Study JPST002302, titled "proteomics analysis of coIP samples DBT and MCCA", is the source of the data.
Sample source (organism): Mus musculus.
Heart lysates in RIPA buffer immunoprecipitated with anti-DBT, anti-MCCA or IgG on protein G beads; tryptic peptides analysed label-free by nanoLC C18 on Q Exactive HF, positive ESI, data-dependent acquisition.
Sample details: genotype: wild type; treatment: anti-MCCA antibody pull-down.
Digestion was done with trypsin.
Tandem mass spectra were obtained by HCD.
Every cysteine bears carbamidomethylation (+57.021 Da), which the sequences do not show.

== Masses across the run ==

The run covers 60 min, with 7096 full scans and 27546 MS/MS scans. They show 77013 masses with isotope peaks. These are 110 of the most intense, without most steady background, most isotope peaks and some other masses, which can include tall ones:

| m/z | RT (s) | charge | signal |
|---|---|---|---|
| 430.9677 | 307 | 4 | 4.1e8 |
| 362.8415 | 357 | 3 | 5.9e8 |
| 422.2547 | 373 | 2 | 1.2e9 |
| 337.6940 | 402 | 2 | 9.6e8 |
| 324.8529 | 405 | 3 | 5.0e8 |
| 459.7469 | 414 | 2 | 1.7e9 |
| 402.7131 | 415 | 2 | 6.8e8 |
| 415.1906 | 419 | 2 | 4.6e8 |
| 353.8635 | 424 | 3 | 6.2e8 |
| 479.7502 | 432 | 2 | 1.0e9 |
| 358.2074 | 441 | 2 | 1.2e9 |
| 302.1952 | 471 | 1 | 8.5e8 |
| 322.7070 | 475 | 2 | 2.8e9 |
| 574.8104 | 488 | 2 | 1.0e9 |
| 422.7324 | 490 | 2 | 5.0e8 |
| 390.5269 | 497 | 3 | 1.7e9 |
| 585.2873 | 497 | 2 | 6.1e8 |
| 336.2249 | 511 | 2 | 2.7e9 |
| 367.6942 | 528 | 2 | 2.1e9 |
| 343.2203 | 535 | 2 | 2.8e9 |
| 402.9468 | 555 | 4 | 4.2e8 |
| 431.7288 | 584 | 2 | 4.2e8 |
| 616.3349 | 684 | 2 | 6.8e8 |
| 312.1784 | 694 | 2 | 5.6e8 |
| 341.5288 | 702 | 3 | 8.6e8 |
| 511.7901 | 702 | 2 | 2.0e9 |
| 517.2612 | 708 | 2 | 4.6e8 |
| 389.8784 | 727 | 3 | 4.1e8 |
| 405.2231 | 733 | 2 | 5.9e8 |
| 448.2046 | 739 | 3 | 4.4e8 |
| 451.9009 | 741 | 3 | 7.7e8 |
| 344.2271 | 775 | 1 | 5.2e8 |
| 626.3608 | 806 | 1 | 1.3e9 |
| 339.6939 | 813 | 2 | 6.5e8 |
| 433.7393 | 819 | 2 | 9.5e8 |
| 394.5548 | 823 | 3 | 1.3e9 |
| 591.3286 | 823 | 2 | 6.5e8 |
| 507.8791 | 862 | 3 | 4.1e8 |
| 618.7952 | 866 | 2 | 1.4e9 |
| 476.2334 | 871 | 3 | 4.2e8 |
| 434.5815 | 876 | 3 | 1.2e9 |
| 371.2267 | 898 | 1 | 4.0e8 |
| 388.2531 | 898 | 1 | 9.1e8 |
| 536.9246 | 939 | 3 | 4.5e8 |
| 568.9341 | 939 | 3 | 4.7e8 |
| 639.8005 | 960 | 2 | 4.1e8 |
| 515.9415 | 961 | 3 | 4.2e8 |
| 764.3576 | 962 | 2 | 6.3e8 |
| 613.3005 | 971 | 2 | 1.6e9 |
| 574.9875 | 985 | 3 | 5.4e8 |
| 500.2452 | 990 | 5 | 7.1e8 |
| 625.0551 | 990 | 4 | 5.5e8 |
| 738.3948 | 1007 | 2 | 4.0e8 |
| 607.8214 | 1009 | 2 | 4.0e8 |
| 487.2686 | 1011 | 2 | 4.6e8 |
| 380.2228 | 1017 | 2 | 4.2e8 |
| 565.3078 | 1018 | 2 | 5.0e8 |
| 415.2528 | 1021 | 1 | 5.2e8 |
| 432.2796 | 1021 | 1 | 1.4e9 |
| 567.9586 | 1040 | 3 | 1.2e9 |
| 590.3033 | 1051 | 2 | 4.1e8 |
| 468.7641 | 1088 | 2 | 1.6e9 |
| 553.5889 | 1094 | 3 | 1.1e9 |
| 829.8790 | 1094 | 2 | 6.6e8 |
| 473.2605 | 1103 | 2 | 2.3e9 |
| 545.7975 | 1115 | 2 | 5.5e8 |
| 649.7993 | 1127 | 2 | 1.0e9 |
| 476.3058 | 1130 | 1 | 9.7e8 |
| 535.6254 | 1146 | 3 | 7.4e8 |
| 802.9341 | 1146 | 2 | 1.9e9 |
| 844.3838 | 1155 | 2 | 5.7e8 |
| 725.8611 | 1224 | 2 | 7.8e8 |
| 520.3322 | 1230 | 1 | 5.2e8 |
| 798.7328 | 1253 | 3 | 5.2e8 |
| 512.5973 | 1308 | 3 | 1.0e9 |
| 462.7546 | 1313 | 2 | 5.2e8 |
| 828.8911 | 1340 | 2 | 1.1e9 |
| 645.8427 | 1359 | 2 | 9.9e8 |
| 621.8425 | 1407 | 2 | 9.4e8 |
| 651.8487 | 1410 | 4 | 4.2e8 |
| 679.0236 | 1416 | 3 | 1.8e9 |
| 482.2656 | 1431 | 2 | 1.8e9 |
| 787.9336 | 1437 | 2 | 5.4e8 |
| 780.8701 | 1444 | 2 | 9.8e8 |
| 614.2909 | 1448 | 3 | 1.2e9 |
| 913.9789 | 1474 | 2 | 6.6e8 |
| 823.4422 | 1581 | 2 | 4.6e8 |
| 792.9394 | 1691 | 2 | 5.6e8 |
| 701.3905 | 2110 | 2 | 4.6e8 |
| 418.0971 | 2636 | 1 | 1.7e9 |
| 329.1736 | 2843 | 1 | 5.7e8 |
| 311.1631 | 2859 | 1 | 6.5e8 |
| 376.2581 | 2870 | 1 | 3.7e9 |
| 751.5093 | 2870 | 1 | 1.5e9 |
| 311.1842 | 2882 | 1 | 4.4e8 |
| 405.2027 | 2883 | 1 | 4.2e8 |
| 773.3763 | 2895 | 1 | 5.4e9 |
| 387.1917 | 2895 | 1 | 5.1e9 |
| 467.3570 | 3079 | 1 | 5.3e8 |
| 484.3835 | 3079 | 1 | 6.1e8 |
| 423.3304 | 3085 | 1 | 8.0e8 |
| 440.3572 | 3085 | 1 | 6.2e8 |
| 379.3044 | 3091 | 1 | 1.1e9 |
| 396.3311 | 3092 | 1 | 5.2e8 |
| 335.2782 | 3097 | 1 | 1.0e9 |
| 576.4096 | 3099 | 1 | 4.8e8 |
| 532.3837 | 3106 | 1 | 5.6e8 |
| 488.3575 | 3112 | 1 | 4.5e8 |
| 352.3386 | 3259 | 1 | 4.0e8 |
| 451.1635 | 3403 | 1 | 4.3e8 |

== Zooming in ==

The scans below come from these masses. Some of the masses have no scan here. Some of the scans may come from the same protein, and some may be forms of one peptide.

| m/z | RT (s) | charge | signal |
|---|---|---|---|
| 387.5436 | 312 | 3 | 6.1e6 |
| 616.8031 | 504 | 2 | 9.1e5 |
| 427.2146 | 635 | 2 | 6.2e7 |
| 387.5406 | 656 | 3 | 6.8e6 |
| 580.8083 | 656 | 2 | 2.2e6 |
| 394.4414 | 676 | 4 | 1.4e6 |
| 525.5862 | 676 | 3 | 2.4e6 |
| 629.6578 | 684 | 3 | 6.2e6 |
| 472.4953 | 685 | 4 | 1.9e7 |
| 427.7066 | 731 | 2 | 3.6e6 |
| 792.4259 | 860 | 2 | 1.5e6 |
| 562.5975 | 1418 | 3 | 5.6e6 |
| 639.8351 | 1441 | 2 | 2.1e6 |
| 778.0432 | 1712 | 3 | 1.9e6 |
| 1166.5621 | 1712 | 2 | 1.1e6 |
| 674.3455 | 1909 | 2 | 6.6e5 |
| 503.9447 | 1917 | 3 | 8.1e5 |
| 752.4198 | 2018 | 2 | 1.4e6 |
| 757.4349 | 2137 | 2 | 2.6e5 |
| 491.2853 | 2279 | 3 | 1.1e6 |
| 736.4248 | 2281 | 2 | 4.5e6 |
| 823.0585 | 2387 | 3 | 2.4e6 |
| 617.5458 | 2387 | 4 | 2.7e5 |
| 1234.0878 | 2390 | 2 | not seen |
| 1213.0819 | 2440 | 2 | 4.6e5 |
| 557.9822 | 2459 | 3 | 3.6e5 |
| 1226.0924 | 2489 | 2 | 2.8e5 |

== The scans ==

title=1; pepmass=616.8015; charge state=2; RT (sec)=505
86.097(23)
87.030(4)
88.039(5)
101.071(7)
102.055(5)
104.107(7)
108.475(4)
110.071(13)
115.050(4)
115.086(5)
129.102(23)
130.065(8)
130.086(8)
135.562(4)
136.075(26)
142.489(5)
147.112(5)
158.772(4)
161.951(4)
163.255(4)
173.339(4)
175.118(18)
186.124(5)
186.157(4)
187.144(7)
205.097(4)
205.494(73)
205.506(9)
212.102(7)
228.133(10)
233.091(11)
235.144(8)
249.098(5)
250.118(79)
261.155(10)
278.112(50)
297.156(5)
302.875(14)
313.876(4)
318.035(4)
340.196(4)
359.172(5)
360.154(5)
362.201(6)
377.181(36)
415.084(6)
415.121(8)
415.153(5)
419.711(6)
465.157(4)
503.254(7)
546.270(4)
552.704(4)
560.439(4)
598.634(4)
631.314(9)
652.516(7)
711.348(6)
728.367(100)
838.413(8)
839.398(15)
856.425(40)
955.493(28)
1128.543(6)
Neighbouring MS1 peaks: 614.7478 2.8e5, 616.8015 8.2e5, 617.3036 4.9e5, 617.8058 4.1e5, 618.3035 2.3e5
Sequence: NYVQPQAQQ[Deamidated]R
Assignment confidence: low
Other contenders: NYVQPQAQ[Deamidated]QR [very low]
Localization is not certain.
Assignments under the best match: y6 (728.367) | a2 (250.118) | b2 (278.112) | y7 (856.425) | b3 (377.181) | y8 (955.493) | imm. Y (136.075) | y1 (175.118) | y7-NH3 (839.398) | internal VQ (228.133) | y5 (631.314) | y4 (503.254) | imm. Q (101.071) | b3-NH3 (360.154) | internal PQA (297.156) | b3-H2O (359.172)

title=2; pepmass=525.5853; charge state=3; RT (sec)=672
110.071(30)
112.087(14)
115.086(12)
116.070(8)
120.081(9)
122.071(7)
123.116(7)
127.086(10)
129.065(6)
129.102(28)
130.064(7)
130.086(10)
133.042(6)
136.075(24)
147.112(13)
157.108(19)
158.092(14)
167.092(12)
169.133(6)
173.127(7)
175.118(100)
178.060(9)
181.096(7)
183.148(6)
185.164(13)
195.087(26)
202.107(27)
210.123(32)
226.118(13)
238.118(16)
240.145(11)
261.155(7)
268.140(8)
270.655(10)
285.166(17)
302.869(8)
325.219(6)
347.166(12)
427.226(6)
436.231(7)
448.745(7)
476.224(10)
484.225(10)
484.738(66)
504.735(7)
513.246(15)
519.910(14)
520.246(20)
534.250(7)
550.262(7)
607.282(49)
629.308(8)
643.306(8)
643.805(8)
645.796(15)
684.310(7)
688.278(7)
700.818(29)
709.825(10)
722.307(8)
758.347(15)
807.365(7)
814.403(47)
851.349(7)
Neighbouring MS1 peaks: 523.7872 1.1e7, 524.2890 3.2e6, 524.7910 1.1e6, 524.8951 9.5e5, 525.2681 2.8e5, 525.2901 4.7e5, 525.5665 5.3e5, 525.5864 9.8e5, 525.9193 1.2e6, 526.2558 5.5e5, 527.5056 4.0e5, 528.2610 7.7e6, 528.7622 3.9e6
Sequence: RQPWREDGPYDR
Assignment confidence: very high
Assignments: y1 (175.118) | b7 2+ (484.738) | y5 (607.282) | b11 2+ (700.818) | imm. Y (136.075) | prec-NH3 3+ isotope (520.246) | y1-H2O (157.108) | b2 (285.166) | y10 2+ (645.796) | b8 2+ (513.246) | prec-NH3 3+ (519.910) | imm. R-NH3 (112.087) | y1-NH3 (158.092) | internal QP (226.118) | b7-NH3 2+ (476.224) | y11 2+ (709.825) | b10 2+ isotope (643.805) | b2-NH3 (268.140) | y6 (722.307) | b10 2+ (643.306) | y4 (550.262) | b8-NH3 2+ (504.735) | internal PWRED (684.310) | y7 (851.349) | b6 2+ (427.226)

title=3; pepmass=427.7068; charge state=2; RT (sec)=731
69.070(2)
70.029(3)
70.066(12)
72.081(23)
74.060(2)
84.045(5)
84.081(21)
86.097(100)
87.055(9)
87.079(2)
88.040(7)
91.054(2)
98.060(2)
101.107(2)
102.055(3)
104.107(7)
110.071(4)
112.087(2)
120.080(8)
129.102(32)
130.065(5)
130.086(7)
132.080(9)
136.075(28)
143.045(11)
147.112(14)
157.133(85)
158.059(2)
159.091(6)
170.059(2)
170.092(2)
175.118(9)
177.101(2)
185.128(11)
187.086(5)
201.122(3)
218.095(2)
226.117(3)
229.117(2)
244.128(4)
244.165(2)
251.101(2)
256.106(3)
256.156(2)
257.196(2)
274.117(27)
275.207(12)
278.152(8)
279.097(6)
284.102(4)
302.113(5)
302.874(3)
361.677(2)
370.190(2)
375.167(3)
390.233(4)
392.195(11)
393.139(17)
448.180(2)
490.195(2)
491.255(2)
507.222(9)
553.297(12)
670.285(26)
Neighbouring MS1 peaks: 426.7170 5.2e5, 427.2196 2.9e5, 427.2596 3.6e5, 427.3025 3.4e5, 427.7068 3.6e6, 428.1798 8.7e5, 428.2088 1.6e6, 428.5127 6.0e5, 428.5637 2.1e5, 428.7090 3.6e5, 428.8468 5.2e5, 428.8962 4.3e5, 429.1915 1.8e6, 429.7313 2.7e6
Sequence: AIYN[Deamidated]NMK
Assignment confidence: very high
Assignments: imm. L/I (86.097) | a2 (157.133) | y1-H2O (129.102) | imm. Y (136.075) | y5 (670.285) | imm. K-NH3 (84.081) | internal YN[Deamidated]N (393.139) | y1 (147.112) | y3 (392.195) | b2 (185.128) | imm. N (87.055) | y4 (507.222) | y2 (278.152) | y1-NH3 (130.086) | internal YN[Deamidated] (279.097) | y3-NH3 (375.167) | internal YN[Deamidated]-CO (251.101) | y4-NH3 (490.195) | imm. K (101.107)

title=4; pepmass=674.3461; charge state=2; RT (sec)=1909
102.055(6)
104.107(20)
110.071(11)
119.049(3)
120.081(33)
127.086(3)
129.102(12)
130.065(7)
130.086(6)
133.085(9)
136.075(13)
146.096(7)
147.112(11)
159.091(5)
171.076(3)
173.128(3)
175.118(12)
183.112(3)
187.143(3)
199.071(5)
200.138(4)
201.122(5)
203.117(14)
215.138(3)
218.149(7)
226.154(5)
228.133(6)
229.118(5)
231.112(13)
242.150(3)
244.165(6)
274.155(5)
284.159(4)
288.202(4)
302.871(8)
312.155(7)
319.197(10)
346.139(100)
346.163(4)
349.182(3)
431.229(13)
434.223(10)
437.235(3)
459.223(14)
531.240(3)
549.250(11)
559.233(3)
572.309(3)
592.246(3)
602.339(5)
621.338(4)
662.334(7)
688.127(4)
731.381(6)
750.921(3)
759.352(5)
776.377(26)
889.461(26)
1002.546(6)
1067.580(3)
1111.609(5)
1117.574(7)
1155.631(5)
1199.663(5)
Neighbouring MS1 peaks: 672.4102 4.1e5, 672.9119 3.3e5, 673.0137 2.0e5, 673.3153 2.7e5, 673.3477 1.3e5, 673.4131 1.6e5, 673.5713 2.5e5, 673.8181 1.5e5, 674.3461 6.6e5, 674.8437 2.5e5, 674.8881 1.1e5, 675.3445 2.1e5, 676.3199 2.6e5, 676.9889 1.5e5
Sequence: [Delta:H(2)C(2)]-FGDLLNIDDTAK
Assignment confidence: high
Assignments: b3 (346.139) | imm. F (120.081) | y8 (889.461) | y7 (776.377) | b4 (459.223) | a2 (203.117) | b2 (231.112) | a4 (431.229) | y1-H2O (129.102) | y5 (549.250) | y1 (147.112) | y3 (319.197) | y4 (434.223) | y6 (662.334) | a1 (146.096) | y10 (1117.574) | y2 (218.149) | internal LN (228.133) | y1-NH3 (130.086) | y9 (1002.546) | internal DL (229.118) | y2-NH3 (201.122) | y7-NH3 (759.352) | y2-H2O (200.138) | b5 (572.309) | y5-H2O (531.240)

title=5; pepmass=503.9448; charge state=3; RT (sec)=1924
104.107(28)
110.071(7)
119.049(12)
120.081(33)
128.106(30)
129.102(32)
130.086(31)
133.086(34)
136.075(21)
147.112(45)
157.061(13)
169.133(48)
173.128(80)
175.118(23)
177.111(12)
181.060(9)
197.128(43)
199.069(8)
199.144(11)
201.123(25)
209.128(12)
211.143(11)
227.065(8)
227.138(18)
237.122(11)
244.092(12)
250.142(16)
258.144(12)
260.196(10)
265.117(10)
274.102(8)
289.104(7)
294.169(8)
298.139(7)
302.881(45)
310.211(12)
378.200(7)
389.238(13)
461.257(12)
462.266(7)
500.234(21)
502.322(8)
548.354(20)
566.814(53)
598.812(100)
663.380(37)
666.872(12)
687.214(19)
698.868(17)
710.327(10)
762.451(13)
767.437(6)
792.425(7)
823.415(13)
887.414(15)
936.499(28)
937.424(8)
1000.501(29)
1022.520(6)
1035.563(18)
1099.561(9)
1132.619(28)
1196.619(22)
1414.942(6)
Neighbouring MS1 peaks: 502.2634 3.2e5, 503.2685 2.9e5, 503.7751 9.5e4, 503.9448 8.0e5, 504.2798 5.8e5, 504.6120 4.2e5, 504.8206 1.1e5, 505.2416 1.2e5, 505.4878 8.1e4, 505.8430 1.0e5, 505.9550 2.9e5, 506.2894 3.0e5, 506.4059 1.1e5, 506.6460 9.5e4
Sequence: ISLPVILM[Oxidation]DETLK with a sodium ion in place of a proton (+21.982 Da) (unlocalised)
Assignment confidence: high
Assignments: y10 2+ (598.812) | a2 (173.128) | y10-CH4SO 2+ (566.814) | y1 (147.112) | y1-H2O (129.102) | y1-NH3 (130.086) | y8 (1000.501) | y10-CH4SO (1132.619) | y8-CH4SO (936.499) | b2 (201.123) | y10 (1196.619) | y9-CH4SO (1035.563) | y12 2+ (698.868) | y7 (887.414) | y7-CH4SO (823.415) | y12-CH4SO 2+ (666.872) | internal LPV (310.211) | y2 (260.196) | y6-CH4SO (710.327) | y9 (1099.561)

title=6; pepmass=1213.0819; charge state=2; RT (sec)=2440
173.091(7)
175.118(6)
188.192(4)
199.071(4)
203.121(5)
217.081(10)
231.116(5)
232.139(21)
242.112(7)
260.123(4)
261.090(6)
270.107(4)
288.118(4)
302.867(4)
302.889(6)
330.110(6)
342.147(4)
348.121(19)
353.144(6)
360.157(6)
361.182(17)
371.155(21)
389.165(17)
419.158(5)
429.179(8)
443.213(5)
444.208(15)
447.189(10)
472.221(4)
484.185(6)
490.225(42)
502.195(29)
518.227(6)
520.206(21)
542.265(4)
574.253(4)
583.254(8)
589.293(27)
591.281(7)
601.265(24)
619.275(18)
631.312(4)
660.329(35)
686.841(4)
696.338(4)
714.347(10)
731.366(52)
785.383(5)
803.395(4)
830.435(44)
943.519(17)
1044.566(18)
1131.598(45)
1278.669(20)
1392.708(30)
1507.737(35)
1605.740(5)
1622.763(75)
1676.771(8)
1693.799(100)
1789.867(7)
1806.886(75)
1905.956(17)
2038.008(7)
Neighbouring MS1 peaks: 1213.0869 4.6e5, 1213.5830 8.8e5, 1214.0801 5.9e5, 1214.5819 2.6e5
Sequence: TASEMVLADDNFSTIVAAVEEGR
Assignment confidence: very high
Assignments: y16 (1693.799) | y15 (1622.763) | y17 (1806.886) | y7 (731.366) | y11 (1131.598) | y8 (830.435) | y4 (490.225) | y14 (1507.737) | y6 (660.329) | y13 (1392.708) | b5-H2O (502.195) | y5 (589.293) | b6-H2O (601.265) | b5 (520.206) | y2 (232.139) | b4-H2O (371.155) | y12 (1278.669) | internal SEM (348.121) | b6 (619.275) | y10 (1044.566) | y3 (361.182) | y9 (943.519) | y18 (1905.956) | b4 (389.165) | internal SEMV (447.189) | internal SE (217.081) | b7-H2O (714.347) | b16-H2O (1676.771) | b2 (173.091) | b3-H2O (242.112) | a6 (591.281) | y17-NH3 (1789.867) | internal SEM-H2O (330.110) | internal EM (261.090) | y1 (175.118) | internal EMV (360.157) | internal ASEM (419.158) | internal MV (231.116) | y15-NH3 (1605.740) | internal MV-CO (203.121) | b8-H2O (785.383) | internal ASE-H2O (270.107) | internal SE-H2O (199.071) | b3 (260.123) | internal ASE (288.118) | b8 (803.395) | internal EMV-H2O (342.147)

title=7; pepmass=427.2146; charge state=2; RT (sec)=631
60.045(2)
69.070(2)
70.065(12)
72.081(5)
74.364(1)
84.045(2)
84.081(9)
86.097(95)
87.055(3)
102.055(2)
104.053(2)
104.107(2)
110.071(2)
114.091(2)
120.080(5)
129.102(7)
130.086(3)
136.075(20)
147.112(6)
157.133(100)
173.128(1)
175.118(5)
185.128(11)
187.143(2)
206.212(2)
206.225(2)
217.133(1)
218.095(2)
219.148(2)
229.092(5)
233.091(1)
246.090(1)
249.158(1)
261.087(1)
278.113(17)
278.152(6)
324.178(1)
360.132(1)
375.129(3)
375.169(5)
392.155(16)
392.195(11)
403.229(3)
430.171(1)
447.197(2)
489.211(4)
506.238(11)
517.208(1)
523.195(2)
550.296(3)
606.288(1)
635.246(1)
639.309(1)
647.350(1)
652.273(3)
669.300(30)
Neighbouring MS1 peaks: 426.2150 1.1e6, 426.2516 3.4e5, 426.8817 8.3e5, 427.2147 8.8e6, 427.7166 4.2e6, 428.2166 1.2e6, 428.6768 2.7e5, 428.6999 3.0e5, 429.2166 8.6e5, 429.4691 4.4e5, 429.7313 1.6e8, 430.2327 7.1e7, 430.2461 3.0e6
Against scan 3, the neutral mass is about 0.98 Da lighter. Shared peaks include that scan's b2, y1, y2 and y3. Shifted by that mass: that scan's y4 to 506.238, y5 to 669.300.
Sequence: AIYNNMK
Assignment confidence: very high
Assignments: a2 (157.133) | imm. L/I (86.097) | y5 (669.300) | imm. Y (136.075) | internal YN (278.113) | internal YNN (392.155) | b2 (185.128) | y4 (506.238) | y3 (392.195) | imm. K-NH3 (84.081) | y1-H2O (129.102) | y2 (278.152) | y1 (147.112) | internal NN (229.092) | y3-NH3 (375.169) | y4-NH3 (489.211) | y5-NH3 (652.273) | imm. N (87.055) | y1-NH3 (130.086) | internal NM-CO (218.095) | internal YNNM (523.195) | imm. M (104.053) | internal NNM (360.132) | internal NM (246.090)

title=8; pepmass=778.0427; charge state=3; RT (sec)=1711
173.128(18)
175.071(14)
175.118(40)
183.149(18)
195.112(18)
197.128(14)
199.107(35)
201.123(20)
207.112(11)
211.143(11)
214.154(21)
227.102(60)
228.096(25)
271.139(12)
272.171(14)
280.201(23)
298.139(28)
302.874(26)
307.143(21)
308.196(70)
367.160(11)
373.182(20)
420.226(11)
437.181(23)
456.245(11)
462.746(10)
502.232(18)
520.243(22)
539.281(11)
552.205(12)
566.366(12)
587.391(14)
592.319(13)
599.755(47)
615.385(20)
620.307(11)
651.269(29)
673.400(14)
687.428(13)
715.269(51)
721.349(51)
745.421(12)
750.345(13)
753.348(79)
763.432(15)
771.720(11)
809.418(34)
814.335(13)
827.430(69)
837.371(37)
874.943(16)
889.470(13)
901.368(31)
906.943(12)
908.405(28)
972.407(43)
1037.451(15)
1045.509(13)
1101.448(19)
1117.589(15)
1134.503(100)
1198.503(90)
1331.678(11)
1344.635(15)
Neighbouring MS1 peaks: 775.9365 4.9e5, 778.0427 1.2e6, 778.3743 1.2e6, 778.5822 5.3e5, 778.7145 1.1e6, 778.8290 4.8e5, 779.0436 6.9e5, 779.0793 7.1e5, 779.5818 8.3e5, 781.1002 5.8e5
Sequence: SLAM[Oxidation]TPPLPPLPEASVYDM[Oxidation]DR
Assignment confidence: very high
Assignments: y10-CH4SO (1134.503) | y10 (1198.503) | y13 2+ (753.348) | internal PPL (308.196) | b8 (827.430) | y5 (715.269) | y13-CH4SO 2+ (721.349) | y10 2+ (599.755) | y8 (972.407) | y1 (175.118) | y7-CH4SO (837.371) | b8-H2O (809.418) | y7 (901.368) | y5-CH4SO (651.269) | internal PEA (298.139) | y8-CH4SO (908.405) | y3 (437.181) | b5 (520.243) | y3-CH4SO (373.182) | b2 (201.123) | internal PPLPPL (615.385) | y9 (1101.448) | a2 (173.128) | b5-H2O (502.232) | y16-CH4SO 2+ (874.943) | y9-CH4SO (1037.451) | b8-CH4SO (763.432) | y12-CH4SO (1344.635) | y6 (814.335) | y16 2+ (906.943) | y4 (552.205) | b5-CH4SO (456.245)

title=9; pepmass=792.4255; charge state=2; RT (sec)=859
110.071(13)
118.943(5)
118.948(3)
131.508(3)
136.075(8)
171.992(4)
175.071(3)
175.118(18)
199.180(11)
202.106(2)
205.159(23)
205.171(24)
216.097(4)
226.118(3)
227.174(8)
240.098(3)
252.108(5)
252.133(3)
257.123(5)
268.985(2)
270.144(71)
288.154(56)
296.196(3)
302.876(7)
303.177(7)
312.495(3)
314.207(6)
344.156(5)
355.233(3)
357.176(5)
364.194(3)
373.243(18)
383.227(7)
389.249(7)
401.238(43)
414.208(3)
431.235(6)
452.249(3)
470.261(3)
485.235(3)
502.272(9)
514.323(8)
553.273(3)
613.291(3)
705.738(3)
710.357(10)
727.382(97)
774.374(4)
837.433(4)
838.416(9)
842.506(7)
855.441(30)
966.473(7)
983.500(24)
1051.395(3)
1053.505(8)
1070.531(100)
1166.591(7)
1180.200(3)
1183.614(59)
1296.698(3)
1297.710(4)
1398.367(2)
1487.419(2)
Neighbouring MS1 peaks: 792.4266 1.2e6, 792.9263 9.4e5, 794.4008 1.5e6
Sequence: SSLIISQQPQAQQR
Assignment confidence: very high
Assignments: y9 (1070.531) | y6 (727.382) | b3-H2O (270.144) | y10 (1183.614) | b3 (288.154) | b4 (401.238) | y7 (855.441) | y8 (983.500) | a4 (373.243) | y1 (175.118) | internal LI-CO (199.180) | y6-NH3 (710.357) | y4 (502.272) | y7-NH3 (838.416) | internal LI (227.174) | b5 (514.323) | y9-NH3 (1053.505) | b4-H2O (383.227) | y10-NH3 (1166.591) | y8-NH3 (966.473) | y2 (303.177) | y3 (431.235) | internal SLI (314.207) | internal SQQ (344.156) | internal QQ (257.123) | y11 isotope (1297.710) | internal SQ (216.097) | internal SLI-H2O (296.196) | y11 (1296.698) | internal PQAQQ (553.273) | y3-NH3 (414.208) | b2 (175.071) | internal QP (226.118)

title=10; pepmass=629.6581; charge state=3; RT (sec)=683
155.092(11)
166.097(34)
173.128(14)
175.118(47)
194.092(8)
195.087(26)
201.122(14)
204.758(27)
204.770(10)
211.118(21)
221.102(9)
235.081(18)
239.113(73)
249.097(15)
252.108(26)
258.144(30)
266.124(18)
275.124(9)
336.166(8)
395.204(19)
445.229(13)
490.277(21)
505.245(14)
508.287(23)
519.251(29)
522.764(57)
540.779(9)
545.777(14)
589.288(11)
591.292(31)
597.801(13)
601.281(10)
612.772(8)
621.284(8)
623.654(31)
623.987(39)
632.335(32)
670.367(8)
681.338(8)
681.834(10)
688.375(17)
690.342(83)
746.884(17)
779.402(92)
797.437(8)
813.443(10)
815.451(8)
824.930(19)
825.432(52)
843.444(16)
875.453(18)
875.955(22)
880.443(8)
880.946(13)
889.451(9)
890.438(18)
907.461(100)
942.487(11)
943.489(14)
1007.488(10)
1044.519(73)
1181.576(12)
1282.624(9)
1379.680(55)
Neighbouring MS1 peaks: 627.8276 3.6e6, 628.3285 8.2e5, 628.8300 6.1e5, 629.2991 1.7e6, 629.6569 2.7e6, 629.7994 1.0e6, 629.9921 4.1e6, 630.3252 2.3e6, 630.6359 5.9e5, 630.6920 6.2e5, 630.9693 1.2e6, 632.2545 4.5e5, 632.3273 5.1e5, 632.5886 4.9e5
Sequence: HTGVIPTHHQFITNER
Assignment confidence: very high
Assignments: y7 (907.461) | y6 (779.402) | y11 2+ (690.342) | b2 (239.113) | y8 (1044.519) | y8 2+ (522.764) | y11 (1379.680) | b8-H2O (825.432) | y1 (175.118) | prec-NH3 3+ (623.987) | y5 (632.335) | y9 2+ (591.292) | prec-H2O 3+ (623.654) | internal TGV (258.144) | y4 (519.251) | b5 (508.287) | y15 2+ isotope (875.955) | a2 (211.118) | b5-H2O (490.277) | y14 2+ (824.930) | b4 (395.204) | internal HQ (266.124) | y7-NH3 (890.438) | y15 2+ (875.453) | y12 2+ (746.884) | b7-H2O (688.375) | b8 (843.444) | b10-H2O 2+ (545.777) | y7-H2O 2+ (445.229) | y9 (1181.576) | internal PTHHQ (601.281) | y11-NH3 2+ (681.834) | y7-H2O (889.451) | internal HH (275.124) | b2-H2O (221.102) | y10 (1282.624) | internal PTH (336.166) | y11-H2O 2+ (681.338) | a8 (815.451)

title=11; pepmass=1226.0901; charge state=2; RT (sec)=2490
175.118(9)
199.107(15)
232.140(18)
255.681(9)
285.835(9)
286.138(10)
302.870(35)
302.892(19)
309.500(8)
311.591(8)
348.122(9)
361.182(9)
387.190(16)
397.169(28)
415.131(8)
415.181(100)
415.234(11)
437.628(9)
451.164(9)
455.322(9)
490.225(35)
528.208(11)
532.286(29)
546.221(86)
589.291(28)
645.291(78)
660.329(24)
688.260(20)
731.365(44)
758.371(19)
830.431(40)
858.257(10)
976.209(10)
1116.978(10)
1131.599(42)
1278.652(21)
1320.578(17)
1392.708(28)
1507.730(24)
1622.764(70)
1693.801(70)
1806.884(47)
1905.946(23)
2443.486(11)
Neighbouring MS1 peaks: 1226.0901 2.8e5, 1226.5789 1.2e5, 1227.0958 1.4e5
Relative to scan 6, this peptide measures about 26.02 Da heavier. The peaks in common include scan 6's y11, y12, y13, y14, y15, y16, y17 and y18. Shifted by that mass: that scan's b2 to 199.107, b3 to 286.138, b4 to 415.181, b5 to 546.221, b6 to 645.291.
Sequence: [Delta:H(2)C(2)]-TASEMVLADDNFSTIVAAVEEGR
Assignment confidence: moderate
Assignments: b4 (415.181) | b5 (546.221) | b6 (645.291) | y15 (1622.764) | y16 (1693.801) | y17 (1806.884) | y7 (731.365) | y11 (1131.599) | y8 (830.431) | y4 (490.225) | y13 (1392.708) | y5 (589.291) | b4-H2O (397.169) | y14 (1507.730) | y6 (660.329) | y18 (1905.946) | y12 (1278.652) | b7 (758.371) | y2 (232.140) | b12 (1320.578) | b2 (199.107) | b5-H2O (528.208) | internal MVLA (415.234) | b3 (286.138) | y1 (175.118) | internal SEM (348.122) | y3 (361.182)

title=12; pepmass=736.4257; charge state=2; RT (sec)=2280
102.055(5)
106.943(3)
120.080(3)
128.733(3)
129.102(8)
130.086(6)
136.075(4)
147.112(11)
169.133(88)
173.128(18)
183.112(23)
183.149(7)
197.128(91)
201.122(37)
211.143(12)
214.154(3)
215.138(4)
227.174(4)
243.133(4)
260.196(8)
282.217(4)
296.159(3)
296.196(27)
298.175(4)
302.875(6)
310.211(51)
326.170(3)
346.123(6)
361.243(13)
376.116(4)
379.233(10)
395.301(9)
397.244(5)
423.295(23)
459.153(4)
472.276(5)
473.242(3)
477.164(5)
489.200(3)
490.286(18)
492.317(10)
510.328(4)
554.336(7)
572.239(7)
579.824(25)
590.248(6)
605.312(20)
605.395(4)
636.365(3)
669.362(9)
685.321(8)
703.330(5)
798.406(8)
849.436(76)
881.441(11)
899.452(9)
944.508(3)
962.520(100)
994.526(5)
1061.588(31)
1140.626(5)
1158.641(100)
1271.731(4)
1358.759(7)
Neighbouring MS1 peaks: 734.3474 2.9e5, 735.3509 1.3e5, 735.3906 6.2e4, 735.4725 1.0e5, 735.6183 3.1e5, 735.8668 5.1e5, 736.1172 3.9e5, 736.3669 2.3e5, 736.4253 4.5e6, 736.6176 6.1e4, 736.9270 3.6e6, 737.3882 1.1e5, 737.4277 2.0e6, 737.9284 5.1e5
Compared with scan 5, this peptide measures about 37.98 Da lighter. Shared peaks include that scan's b2, y1 and y2. Shifted by that mass, divided by the ion's charge: that scan's y7 to 849.436, y8 to 962.520, y9 to 1061.588, y10 to 1158.641, y10 2+ to 579.824.
Sequence: ISLPVILMDETLK
Assignment confidence: very high
Assignments: y8 (962.520) | y10 (1158.641) | internal PV (197.128) | internal PV-CO (169.133) | y7 (849.436) | internal LPV (310.211) | b2 (201.122) | y9 (1061.588) | b3-H2O (296.196) | y10 2+ (579.824) | b2-H2O (183.112) | internal LPVI (423.295) | y5 (605.312) | a2 (173.128) | y4 (490.286) | y3 (361.243) | internal LP (211.143) | y1 (147.112) | b5-H2O (492.317) | internal PVILMD (669.362) | y2 (260.196) | y1-H2O (129.102) | internal LP-CO (183.149) | internal PVILM (554.336) | y12 (1358.759) | y1-NH3 (130.086) | internal DET (346.123) | y4-H2O (472.276) | internal SLPV (397.244) | imm. E (102.055) | internal MDET (477.164) | y10-H2O (1140.626) | y11 (1271.731) | internal MDE (376.116) | internal SLP (298.175) | internal IL (227.174) | b5 (510.328) | b6-H2O (605.395) | internal TL (215.138) | internal LMDE (489.200) | y11 2+ (636.365) | y8-H2O (944.508) | internal ILMD (473.242)

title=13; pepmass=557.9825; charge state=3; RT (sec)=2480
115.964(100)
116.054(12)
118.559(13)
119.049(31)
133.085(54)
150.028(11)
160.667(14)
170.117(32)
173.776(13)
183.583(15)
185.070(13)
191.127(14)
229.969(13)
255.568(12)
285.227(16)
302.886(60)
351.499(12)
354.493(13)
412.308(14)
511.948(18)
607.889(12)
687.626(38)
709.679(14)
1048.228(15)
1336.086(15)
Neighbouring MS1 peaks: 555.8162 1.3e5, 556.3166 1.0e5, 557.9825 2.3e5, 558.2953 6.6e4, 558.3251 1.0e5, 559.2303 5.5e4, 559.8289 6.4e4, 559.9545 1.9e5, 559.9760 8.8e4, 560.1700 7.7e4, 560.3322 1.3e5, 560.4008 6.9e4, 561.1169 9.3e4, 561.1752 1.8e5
Sequence: no peptide assigned

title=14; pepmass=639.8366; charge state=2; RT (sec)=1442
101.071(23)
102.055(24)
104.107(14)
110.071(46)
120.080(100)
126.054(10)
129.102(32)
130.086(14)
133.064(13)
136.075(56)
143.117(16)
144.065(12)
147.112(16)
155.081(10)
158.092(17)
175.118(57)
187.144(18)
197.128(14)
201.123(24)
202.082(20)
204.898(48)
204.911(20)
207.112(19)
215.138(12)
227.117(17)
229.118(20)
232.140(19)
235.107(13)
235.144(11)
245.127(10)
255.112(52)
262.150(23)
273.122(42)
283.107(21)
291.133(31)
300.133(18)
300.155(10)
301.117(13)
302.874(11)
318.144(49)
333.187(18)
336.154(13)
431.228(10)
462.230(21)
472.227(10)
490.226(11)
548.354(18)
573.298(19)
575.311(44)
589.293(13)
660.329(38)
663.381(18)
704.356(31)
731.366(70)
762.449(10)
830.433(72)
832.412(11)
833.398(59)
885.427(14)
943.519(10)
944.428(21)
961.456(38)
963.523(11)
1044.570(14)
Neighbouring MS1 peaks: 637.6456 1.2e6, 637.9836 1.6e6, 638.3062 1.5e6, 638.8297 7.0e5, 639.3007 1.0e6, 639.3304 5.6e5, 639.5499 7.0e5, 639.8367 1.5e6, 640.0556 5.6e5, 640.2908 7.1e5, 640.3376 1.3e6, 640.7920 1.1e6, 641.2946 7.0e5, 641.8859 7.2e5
Against scan 6, this peptide measures about 1146.49 Da lighter. The peaks in common include that scan's y2, y4, y5, y6, y7, y8, y9 and y10.
Sequence: FSTIVAAVEEGR
Assignment confidence: very high
Assignments: imm. F (120.080) | y8 (830.433) | y7 (731.366) | y1 (175.118) | b3-H2O (318.144) | y6 (660.329) | imm. E (102.055) | a2 (207.112) | y2 (232.140) | y1-NH3 (158.092) | y10 (1044.570) | b3 (336.154) | b2 (235.107) | y5 (589.293) | y4 (490.226) | b4-H2O (431.228) | y9 (943.519) | internal AVE (300.155)

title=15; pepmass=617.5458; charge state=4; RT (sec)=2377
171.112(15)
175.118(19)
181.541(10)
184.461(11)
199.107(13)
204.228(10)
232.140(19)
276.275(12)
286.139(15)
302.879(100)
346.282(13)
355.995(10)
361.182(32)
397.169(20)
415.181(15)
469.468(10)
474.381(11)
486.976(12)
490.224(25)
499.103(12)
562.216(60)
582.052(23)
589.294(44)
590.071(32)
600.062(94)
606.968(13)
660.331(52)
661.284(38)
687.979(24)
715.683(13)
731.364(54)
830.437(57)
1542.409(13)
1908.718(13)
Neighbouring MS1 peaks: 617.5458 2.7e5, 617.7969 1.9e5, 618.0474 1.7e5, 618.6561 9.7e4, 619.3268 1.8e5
Relative to scan 6, this peptide measures about 42.00 Da heavier. Shared peaks include scan 6's y1, y2, y3, y4, y5, y6, y7 and y8. Shifted by that mass: scan 6's b5 to 562.216, b6 to 661.284.
Sequence: [Delta:H(2)C(2)]-TASEM[Oxidation]VLADDNFSTIVAAVEEGR
Assignment confidence: high
Assignments: b5 (562.216) | y8 (830.437) | y7 (731.364) | y6 (660.331) | y5 (589.294) | b6 (661.284) | y3 (361.182) | y4 (490.224) | b4-H2O (397.169) | y2 (232.140) | y1 (175.118) | b3 (286.139) | b4 (415.181) | a2 (171.112) | b2 (199.107)

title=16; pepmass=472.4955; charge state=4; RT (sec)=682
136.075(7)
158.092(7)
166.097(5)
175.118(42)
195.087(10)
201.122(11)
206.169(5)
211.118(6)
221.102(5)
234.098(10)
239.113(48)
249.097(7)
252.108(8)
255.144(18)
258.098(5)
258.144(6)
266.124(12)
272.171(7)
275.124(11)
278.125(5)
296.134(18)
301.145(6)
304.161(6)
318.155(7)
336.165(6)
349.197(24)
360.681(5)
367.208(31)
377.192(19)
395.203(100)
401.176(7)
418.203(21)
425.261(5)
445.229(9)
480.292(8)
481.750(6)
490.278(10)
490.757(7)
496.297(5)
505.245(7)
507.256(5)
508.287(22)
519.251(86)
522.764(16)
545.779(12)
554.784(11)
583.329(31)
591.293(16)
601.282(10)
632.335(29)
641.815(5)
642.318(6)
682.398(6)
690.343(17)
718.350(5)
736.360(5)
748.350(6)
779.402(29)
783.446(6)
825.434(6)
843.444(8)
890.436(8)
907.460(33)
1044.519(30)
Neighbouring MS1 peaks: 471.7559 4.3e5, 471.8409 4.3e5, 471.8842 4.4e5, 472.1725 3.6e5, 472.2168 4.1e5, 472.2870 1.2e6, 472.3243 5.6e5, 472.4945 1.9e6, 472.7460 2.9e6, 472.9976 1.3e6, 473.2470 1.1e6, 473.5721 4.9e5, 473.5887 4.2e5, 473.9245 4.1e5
Same neutral mass as scan 10, at another charge and at about the same time. Shared peaks include that scan's y4, y5, y6, y7, y8, y8 2+, y9 2+ and y11 2+.
Sequence: HTGVIPTHHQFITNER
Assignment confidence: very high
Assignments: b4 (395.203) | y4 (519.251) | b2 (239.113) | y1 (175.118) | y7 (907.460) | a4 (367.208) | y8 (1044.519) | y5 (632.335) | y6 (779.402) | b5 (508.287) | y3 (418.203) | b4-H2O (377.192) | b3 (296.134) | y11 2+ (690.343) | y8 2+ (522.764) | y9 2+ (591.293) | b10-H2O 2+ (545.779) | internal HQ (266.124) | internal HH (275.124) | b10 2+ (554.784) | internal PTHHQ (601.282) | b5-H2O (490.278) | y7-H2O 2+ (445.229) | b8 (843.444) | a5 (480.292) | y7-NH3 (890.436) | y1-NH3 (158.092) | b9 2+ (490.757) | internal PTH-H2O (318.155) | y3-NH3 (401.176) | internal PTH (336.165) | internal PTHHQF (748.350) | y2 (304.161) | b8-H2O (825.434) | b9-H2O 2+ (481.750) | a2 (211.118) | y10 2+ isotope (642.318) | internal TGV (258.144) | b3-H2O (278.125) | b2-H2O (221.102) | y10 2+ (641.815)
Likely co-fragmented peptide: KGSSFQTVSALHR, 3+, precursor 473.26. Ions: y3 (425.261) | y4 (496.297) | b5 (507.256) | y5 (583.329) | y6 (682.398) | b7 (736.360) | y7 (783.446)

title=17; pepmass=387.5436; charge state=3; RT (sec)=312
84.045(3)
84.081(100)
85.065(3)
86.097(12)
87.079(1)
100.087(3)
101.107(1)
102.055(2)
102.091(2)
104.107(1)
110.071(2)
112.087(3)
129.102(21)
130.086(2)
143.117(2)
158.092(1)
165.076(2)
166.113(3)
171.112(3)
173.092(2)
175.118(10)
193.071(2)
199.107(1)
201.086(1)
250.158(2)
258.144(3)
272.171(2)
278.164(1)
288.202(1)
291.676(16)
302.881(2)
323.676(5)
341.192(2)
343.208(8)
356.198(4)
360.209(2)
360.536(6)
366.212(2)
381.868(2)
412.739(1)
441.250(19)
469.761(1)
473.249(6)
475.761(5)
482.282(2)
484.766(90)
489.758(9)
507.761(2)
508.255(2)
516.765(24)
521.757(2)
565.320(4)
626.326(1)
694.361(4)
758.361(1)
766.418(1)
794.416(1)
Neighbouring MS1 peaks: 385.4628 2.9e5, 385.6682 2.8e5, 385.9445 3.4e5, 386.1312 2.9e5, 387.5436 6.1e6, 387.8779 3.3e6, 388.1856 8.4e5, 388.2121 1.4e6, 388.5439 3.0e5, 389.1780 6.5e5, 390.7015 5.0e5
Sequence: KSGLEM[Oxidation]RPAR
Assignment confidence: very high
Assignments: imm. K-NH3 (84.081) | y9-CH4SO 2+ (484.766) | y9 2+ (516.765) | y8-CH4SO 2+ (441.250) | y5-CH4SO 2+ (291.676) | imm. L/I (86.097) | y1 (175.118) | y3 (343.208) | y8 2+ (473.249) | y5 2+ (323.676) | b5 2+ (258.144) | imm. E-H2O (84.045) | imm. R-NH3 (112.087) | y9-H2O 2+ (507.761) | prec-CH4SO 3+ (366.212) | imm. E (102.055) | prec-NH3 3+ (381.868) | y4 2+ (250.158) | y9-NH3 2+ (508.255) | y4-NH3 (482.282) | b2-NH3 (199.107) | a1 (101.107) | y1-NH3 (158.092) | y6-NH3 (758.361)

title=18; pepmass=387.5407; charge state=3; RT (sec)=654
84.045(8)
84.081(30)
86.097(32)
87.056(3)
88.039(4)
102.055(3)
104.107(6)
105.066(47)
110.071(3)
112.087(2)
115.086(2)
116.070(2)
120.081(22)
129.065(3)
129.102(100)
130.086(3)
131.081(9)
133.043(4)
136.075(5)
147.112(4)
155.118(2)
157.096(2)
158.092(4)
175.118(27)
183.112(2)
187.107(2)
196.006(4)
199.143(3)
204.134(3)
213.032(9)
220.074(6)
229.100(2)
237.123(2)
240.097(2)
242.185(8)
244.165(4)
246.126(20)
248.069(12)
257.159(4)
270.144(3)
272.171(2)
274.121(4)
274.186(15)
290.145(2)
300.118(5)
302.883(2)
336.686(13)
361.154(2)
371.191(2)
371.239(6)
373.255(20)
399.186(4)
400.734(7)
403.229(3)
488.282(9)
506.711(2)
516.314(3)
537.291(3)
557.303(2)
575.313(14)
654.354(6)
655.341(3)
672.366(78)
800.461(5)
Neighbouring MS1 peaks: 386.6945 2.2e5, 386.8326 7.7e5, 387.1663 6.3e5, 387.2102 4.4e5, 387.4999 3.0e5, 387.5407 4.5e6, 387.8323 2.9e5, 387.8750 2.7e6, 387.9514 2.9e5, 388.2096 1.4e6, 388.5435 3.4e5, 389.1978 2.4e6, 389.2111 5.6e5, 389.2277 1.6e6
Sequence: SCLKPSDVVR
Assignment confidence: very high
Assignments: y6 (672.366) | imm. L/I (86.097) | imm. K-NH3 (84.081) | y1 (175.118) | y3 (373.255) | internal CL-CO (246.126) | y2 (274.186) | y5 (575.313) | y6 2+ (336.686) | b2 (248.069) | y4 (488.282) | internal LK (242.185) | y7 2+ (400.734) | y6-H2O (654.354) | a2 (220.074) | internal PSD (300.118) | y7 (800.461) | internal PSDV (399.186) | imm. C(cam) (133.043) | y2-NH3 (257.159) | internal CL (274.121) | imm. D (88.039) | y1-NH3 (158.092) | y9 2+ (537.291) | y6-NH3 (655.341) | internal VV (199.143) | imm. R-NH3 (112.087) | y5-H2O (557.303) | b3 (361.154)

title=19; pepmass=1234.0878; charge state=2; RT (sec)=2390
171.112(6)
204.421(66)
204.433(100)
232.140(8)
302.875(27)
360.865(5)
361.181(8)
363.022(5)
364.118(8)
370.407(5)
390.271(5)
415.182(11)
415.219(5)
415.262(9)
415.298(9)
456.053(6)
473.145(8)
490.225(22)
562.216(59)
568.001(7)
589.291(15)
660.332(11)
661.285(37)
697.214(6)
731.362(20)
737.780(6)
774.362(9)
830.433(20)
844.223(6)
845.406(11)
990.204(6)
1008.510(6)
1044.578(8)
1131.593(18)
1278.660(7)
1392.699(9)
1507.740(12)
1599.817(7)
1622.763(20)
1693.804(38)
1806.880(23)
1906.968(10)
Same neutral mass as scan 15, at another charge and at about the same time. Recurring here: that scan's b6, y2, y3, y4, y5, y6, y7 and y8.
Sequence: [Delta:H(2)C(2)]-TASEM[Oxidation]VLADDNFSTIVAAVEEGR
Assignment confidence: high
Assignments: b5 (562.216) | y16 (1693.804) | b6 (661.285) | y17 (1806.880) | y4 (490.225) | y8 (830.433) | y7 (731.362) | y15 (1622.763) | y11 (1131.593) | y5 (589.291) | y14 (1507.740) | b8 (845.406) | y6 (660.332) | b4 (415.182) | y13 (1392.699) | b7 (774.362) | y3 (361.181) | internal SEM[Oxidation] (364.118) | y2 (232.140) | y10 (1044.578) | y12 (1278.660) | a2 (171.112)

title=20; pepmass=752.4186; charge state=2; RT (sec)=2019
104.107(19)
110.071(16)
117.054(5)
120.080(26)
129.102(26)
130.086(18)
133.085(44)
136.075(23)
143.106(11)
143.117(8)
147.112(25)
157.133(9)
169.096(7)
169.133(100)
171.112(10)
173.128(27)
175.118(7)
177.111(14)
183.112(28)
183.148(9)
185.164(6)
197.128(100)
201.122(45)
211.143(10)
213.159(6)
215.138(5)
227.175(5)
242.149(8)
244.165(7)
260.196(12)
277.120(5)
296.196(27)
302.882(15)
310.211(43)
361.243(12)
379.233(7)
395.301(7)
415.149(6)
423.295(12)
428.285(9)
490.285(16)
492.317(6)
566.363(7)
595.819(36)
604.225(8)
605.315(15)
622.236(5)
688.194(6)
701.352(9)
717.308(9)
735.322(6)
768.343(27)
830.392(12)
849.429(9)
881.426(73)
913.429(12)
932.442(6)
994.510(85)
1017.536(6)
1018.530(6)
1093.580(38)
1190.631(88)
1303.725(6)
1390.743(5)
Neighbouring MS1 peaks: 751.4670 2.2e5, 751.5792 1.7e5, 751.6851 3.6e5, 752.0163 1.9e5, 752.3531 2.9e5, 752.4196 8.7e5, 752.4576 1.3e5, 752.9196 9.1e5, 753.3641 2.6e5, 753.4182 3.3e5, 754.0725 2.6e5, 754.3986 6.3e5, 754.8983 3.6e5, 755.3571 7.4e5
Against scan 12, the neutral mass is about 31.99 Da heavier. The peaks in common include scan 12's b2, y1, y2, y3, y4 and y5. Shifted by that mass, divided by the ion's charge: scan 12's y7 to 881.426, y8 to 994.510, y9 to 1093.580, y10 to 1190.631, y10 2+ to 595.819.
Sequence: ISLPVILM[Dioxidation]DETLK
Assignment confidence: high
Assignments: internal PV (197.128) | internal PV-CO (169.133) | y10 (1190.631) | y8 (994.510) | y7 (881.426) | b2 (201.122) | internal LPV (310.211) | y9 (1093.580) | y10 2+ (595.819) | b2-H2O (183.112) | b3-H2O (296.196) | y6 (768.343) | a2 (173.128) | y1-H2O (129.102) | y1 (147.112) | y1-NH3 (130.086) | y4 (490.285) | y5 (605.315) | y3 (361.243) | y2 (260.196) | internal LPVI (423.295) | internal LP (211.143) | internal LP-CO (183.148) | internal PVILM[Dioxidation]D (701.352) | internal VI (213.159) | internal VI-CO (185.164) | b5-H2O (492.317) | y11 (1303.725) | internal TL (215.138) | internal IL (227.175) | y12 (1390.743) | internal LM[Dioxidation] (277.120)

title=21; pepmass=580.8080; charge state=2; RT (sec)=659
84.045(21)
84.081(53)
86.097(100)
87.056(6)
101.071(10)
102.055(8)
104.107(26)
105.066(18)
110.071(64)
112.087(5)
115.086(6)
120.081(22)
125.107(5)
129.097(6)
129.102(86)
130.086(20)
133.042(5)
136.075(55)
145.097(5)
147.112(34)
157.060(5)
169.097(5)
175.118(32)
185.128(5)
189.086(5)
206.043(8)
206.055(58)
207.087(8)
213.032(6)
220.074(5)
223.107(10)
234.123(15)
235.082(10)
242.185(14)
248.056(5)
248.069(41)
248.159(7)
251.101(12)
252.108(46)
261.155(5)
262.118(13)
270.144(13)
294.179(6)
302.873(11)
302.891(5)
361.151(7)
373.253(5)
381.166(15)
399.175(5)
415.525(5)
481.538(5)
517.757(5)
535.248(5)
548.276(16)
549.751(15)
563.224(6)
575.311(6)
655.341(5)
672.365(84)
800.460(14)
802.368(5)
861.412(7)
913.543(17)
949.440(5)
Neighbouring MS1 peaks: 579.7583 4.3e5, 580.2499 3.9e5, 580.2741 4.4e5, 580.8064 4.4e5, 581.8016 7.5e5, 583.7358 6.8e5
The same neutral mass as scan 18, in a different charge state and at about the same time. The peaks in common include scan 18's b2, b3, y1, y3, y5, y6 and y7.
Sequence: SCLKPSDVVR
Assignment confidence: very high
Assignments: imm. L/I (86.097) | y6 (672.365) | imm. K-NH3 (84.081) | b2 (248.069) | y1 (175.118) | y8 (913.543) | y7 (800.460) | b3 (361.151) | y5 (575.311) | imm. R-NH3 (112.087) | y3 (373.253) | imm. C(cam) (133.042) | y6-NH3 (655.341) | a2 (220.074)

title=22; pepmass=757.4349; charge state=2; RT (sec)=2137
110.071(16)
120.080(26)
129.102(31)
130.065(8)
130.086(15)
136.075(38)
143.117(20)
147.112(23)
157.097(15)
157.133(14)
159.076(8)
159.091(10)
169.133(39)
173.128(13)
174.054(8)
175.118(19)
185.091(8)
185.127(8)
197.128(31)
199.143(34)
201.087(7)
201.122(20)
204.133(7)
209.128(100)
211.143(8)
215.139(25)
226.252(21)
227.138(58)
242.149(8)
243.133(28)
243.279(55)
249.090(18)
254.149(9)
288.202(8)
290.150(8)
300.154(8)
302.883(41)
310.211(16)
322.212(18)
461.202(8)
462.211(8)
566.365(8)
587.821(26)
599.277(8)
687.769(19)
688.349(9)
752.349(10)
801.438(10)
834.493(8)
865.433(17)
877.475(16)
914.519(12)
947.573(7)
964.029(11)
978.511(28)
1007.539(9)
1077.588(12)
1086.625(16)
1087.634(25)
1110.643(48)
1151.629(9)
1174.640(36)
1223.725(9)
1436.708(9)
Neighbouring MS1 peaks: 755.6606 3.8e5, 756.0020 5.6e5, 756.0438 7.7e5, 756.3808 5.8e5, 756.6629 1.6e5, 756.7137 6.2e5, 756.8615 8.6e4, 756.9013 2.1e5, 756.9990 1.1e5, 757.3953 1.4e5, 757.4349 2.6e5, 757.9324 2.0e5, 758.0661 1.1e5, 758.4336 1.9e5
Sequence: [Delta:H(2)C(2)]-ISLPVILM[Oxidation]DETLK
Assignment confidence: moderate
Assignments: b2-H2O (209.128) | b2 (227.138) | y10-CH4SO (1110.643) | y10 (1174.640) | a2 (199.143) | y1-H2O (129.102) | y8 (978.511) | y10 2+ (587.821) | y1 (147.112) | b3-H2O (322.212) | y7 (865.433) | internal LPV (310.211) | y1-NH3 (130.086) | y9 (1077.588) | y8-CH4SO (914.519) | y7-CH4SO (801.438) | y6 (752.349) | y11-CH4SO (1223.725) | y6-CH4SO (688.349)

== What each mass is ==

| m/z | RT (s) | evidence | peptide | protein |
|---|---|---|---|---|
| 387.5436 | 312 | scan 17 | KSGLEM[Oxidation]RPAR | Sorbs1 |
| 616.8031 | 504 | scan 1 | NYVQPQAQQ[Deamidated]R (site uncertain) | a variant or close relative of Sorbs1 |
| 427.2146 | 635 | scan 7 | AIYNNMK | Atp2a2 (or a close relative) |
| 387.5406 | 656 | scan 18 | SCLKPSDVVR | Sorbs1 |
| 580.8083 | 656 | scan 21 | SCLKPSDVVR | Sorbs1 |
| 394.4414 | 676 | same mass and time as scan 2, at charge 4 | RQPWREDGPYDR | Sorbs1 |
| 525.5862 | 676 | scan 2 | RQPWREDGPYDR | Sorbs1 |
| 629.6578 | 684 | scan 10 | HTGVIPTHHQFITNER | Sorbs1 |
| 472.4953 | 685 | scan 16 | HTGVIPTHHQFITNER | Sorbs1 |
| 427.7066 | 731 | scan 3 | AIYN[Deamidated]NMK | Atp2a2 (or a close relative) |
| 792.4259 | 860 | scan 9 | SSLIISQQPQAQQR | Sorbs1 |
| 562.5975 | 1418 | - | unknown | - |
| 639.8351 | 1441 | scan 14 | FSTIVAAVEEGR | Atp2a2 (or a close relative) |
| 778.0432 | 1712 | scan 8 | SLAM[Oxidation]TPPLPPLPEASVYDM[Oxidation]DR | Sorbs1 |
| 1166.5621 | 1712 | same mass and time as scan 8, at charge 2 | SLAM[Oxidation]TPPLPPLPEASVYDM[Oxidation]DR | Sorbs1 |
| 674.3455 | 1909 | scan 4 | [Delta:H(2)C(2)]-FGDLLNIDDTAK | Sorbs1 |
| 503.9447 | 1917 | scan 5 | ISLPVILM[Oxidation]DETLK + a sodium ion in place of a proton (+21.982 Da) (site open) | Atp2a2 |
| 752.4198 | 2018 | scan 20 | ISLPVILM[Dioxidation]DETLK | Atp2a2 |
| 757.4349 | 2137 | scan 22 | [Delta:H(2)C(2)]-ISLPVILM[Oxidation]DETLK (uncertain) | Atp2a2, if the peptide is right |
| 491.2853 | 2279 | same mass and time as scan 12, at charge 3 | ISLPVILMDETLK | Atp2a2 |
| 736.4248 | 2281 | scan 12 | ISLPVILMDETLK | Atp2a2 |
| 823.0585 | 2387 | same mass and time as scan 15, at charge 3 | [Delta:H(2)C(2)]-TASEM[Oxidation]VLADDNFSTIVAAVEEGR | Atp2a2 (or a close relative) |
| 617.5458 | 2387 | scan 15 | [Delta:H(2)C(2)]-TASEM[Oxidation]VLADDNFSTIVAAVEEGR | Atp2a2 (or a close relative) |
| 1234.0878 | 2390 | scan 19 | [Delta:H(2)C(2)]-TASEM[Oxidation]VLADDNFSTIVAAVEEGR | Atp2a2 (or a close relative) |
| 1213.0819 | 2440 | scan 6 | TASEMVLADDNFSTIVAAVEEGR | Atp2a2 (or a close relative) |
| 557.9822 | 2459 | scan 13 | unknown | - |
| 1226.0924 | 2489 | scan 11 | [Delta:H(2)C(2)]-TASEMVLADDNFSTIVAAVEEGR (uncertain) | Atp2a2 (or a close relative), if the peptide is right |

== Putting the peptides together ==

- Scans 1, 2, 4, 8, 9, 10, 16, 17, 18 and 21: 8 peptides of Sorbin and SH3 domain containing 1 (Sorbs1, A0A668KL65) or of its close relatives.
- Scans 3, 5, 6, 7, 12, 14, 15, 19 and 20: 4 peptides of Sarcoplasmic/endoplasmic reticulum calcium ATPase 2 (Atp2a2, O55143). These scans cover residues 728-757 and 972-984 of its 1044 residues. 3 of the peptides could also come from a close relative. Scans 11 and 22 may belong here too.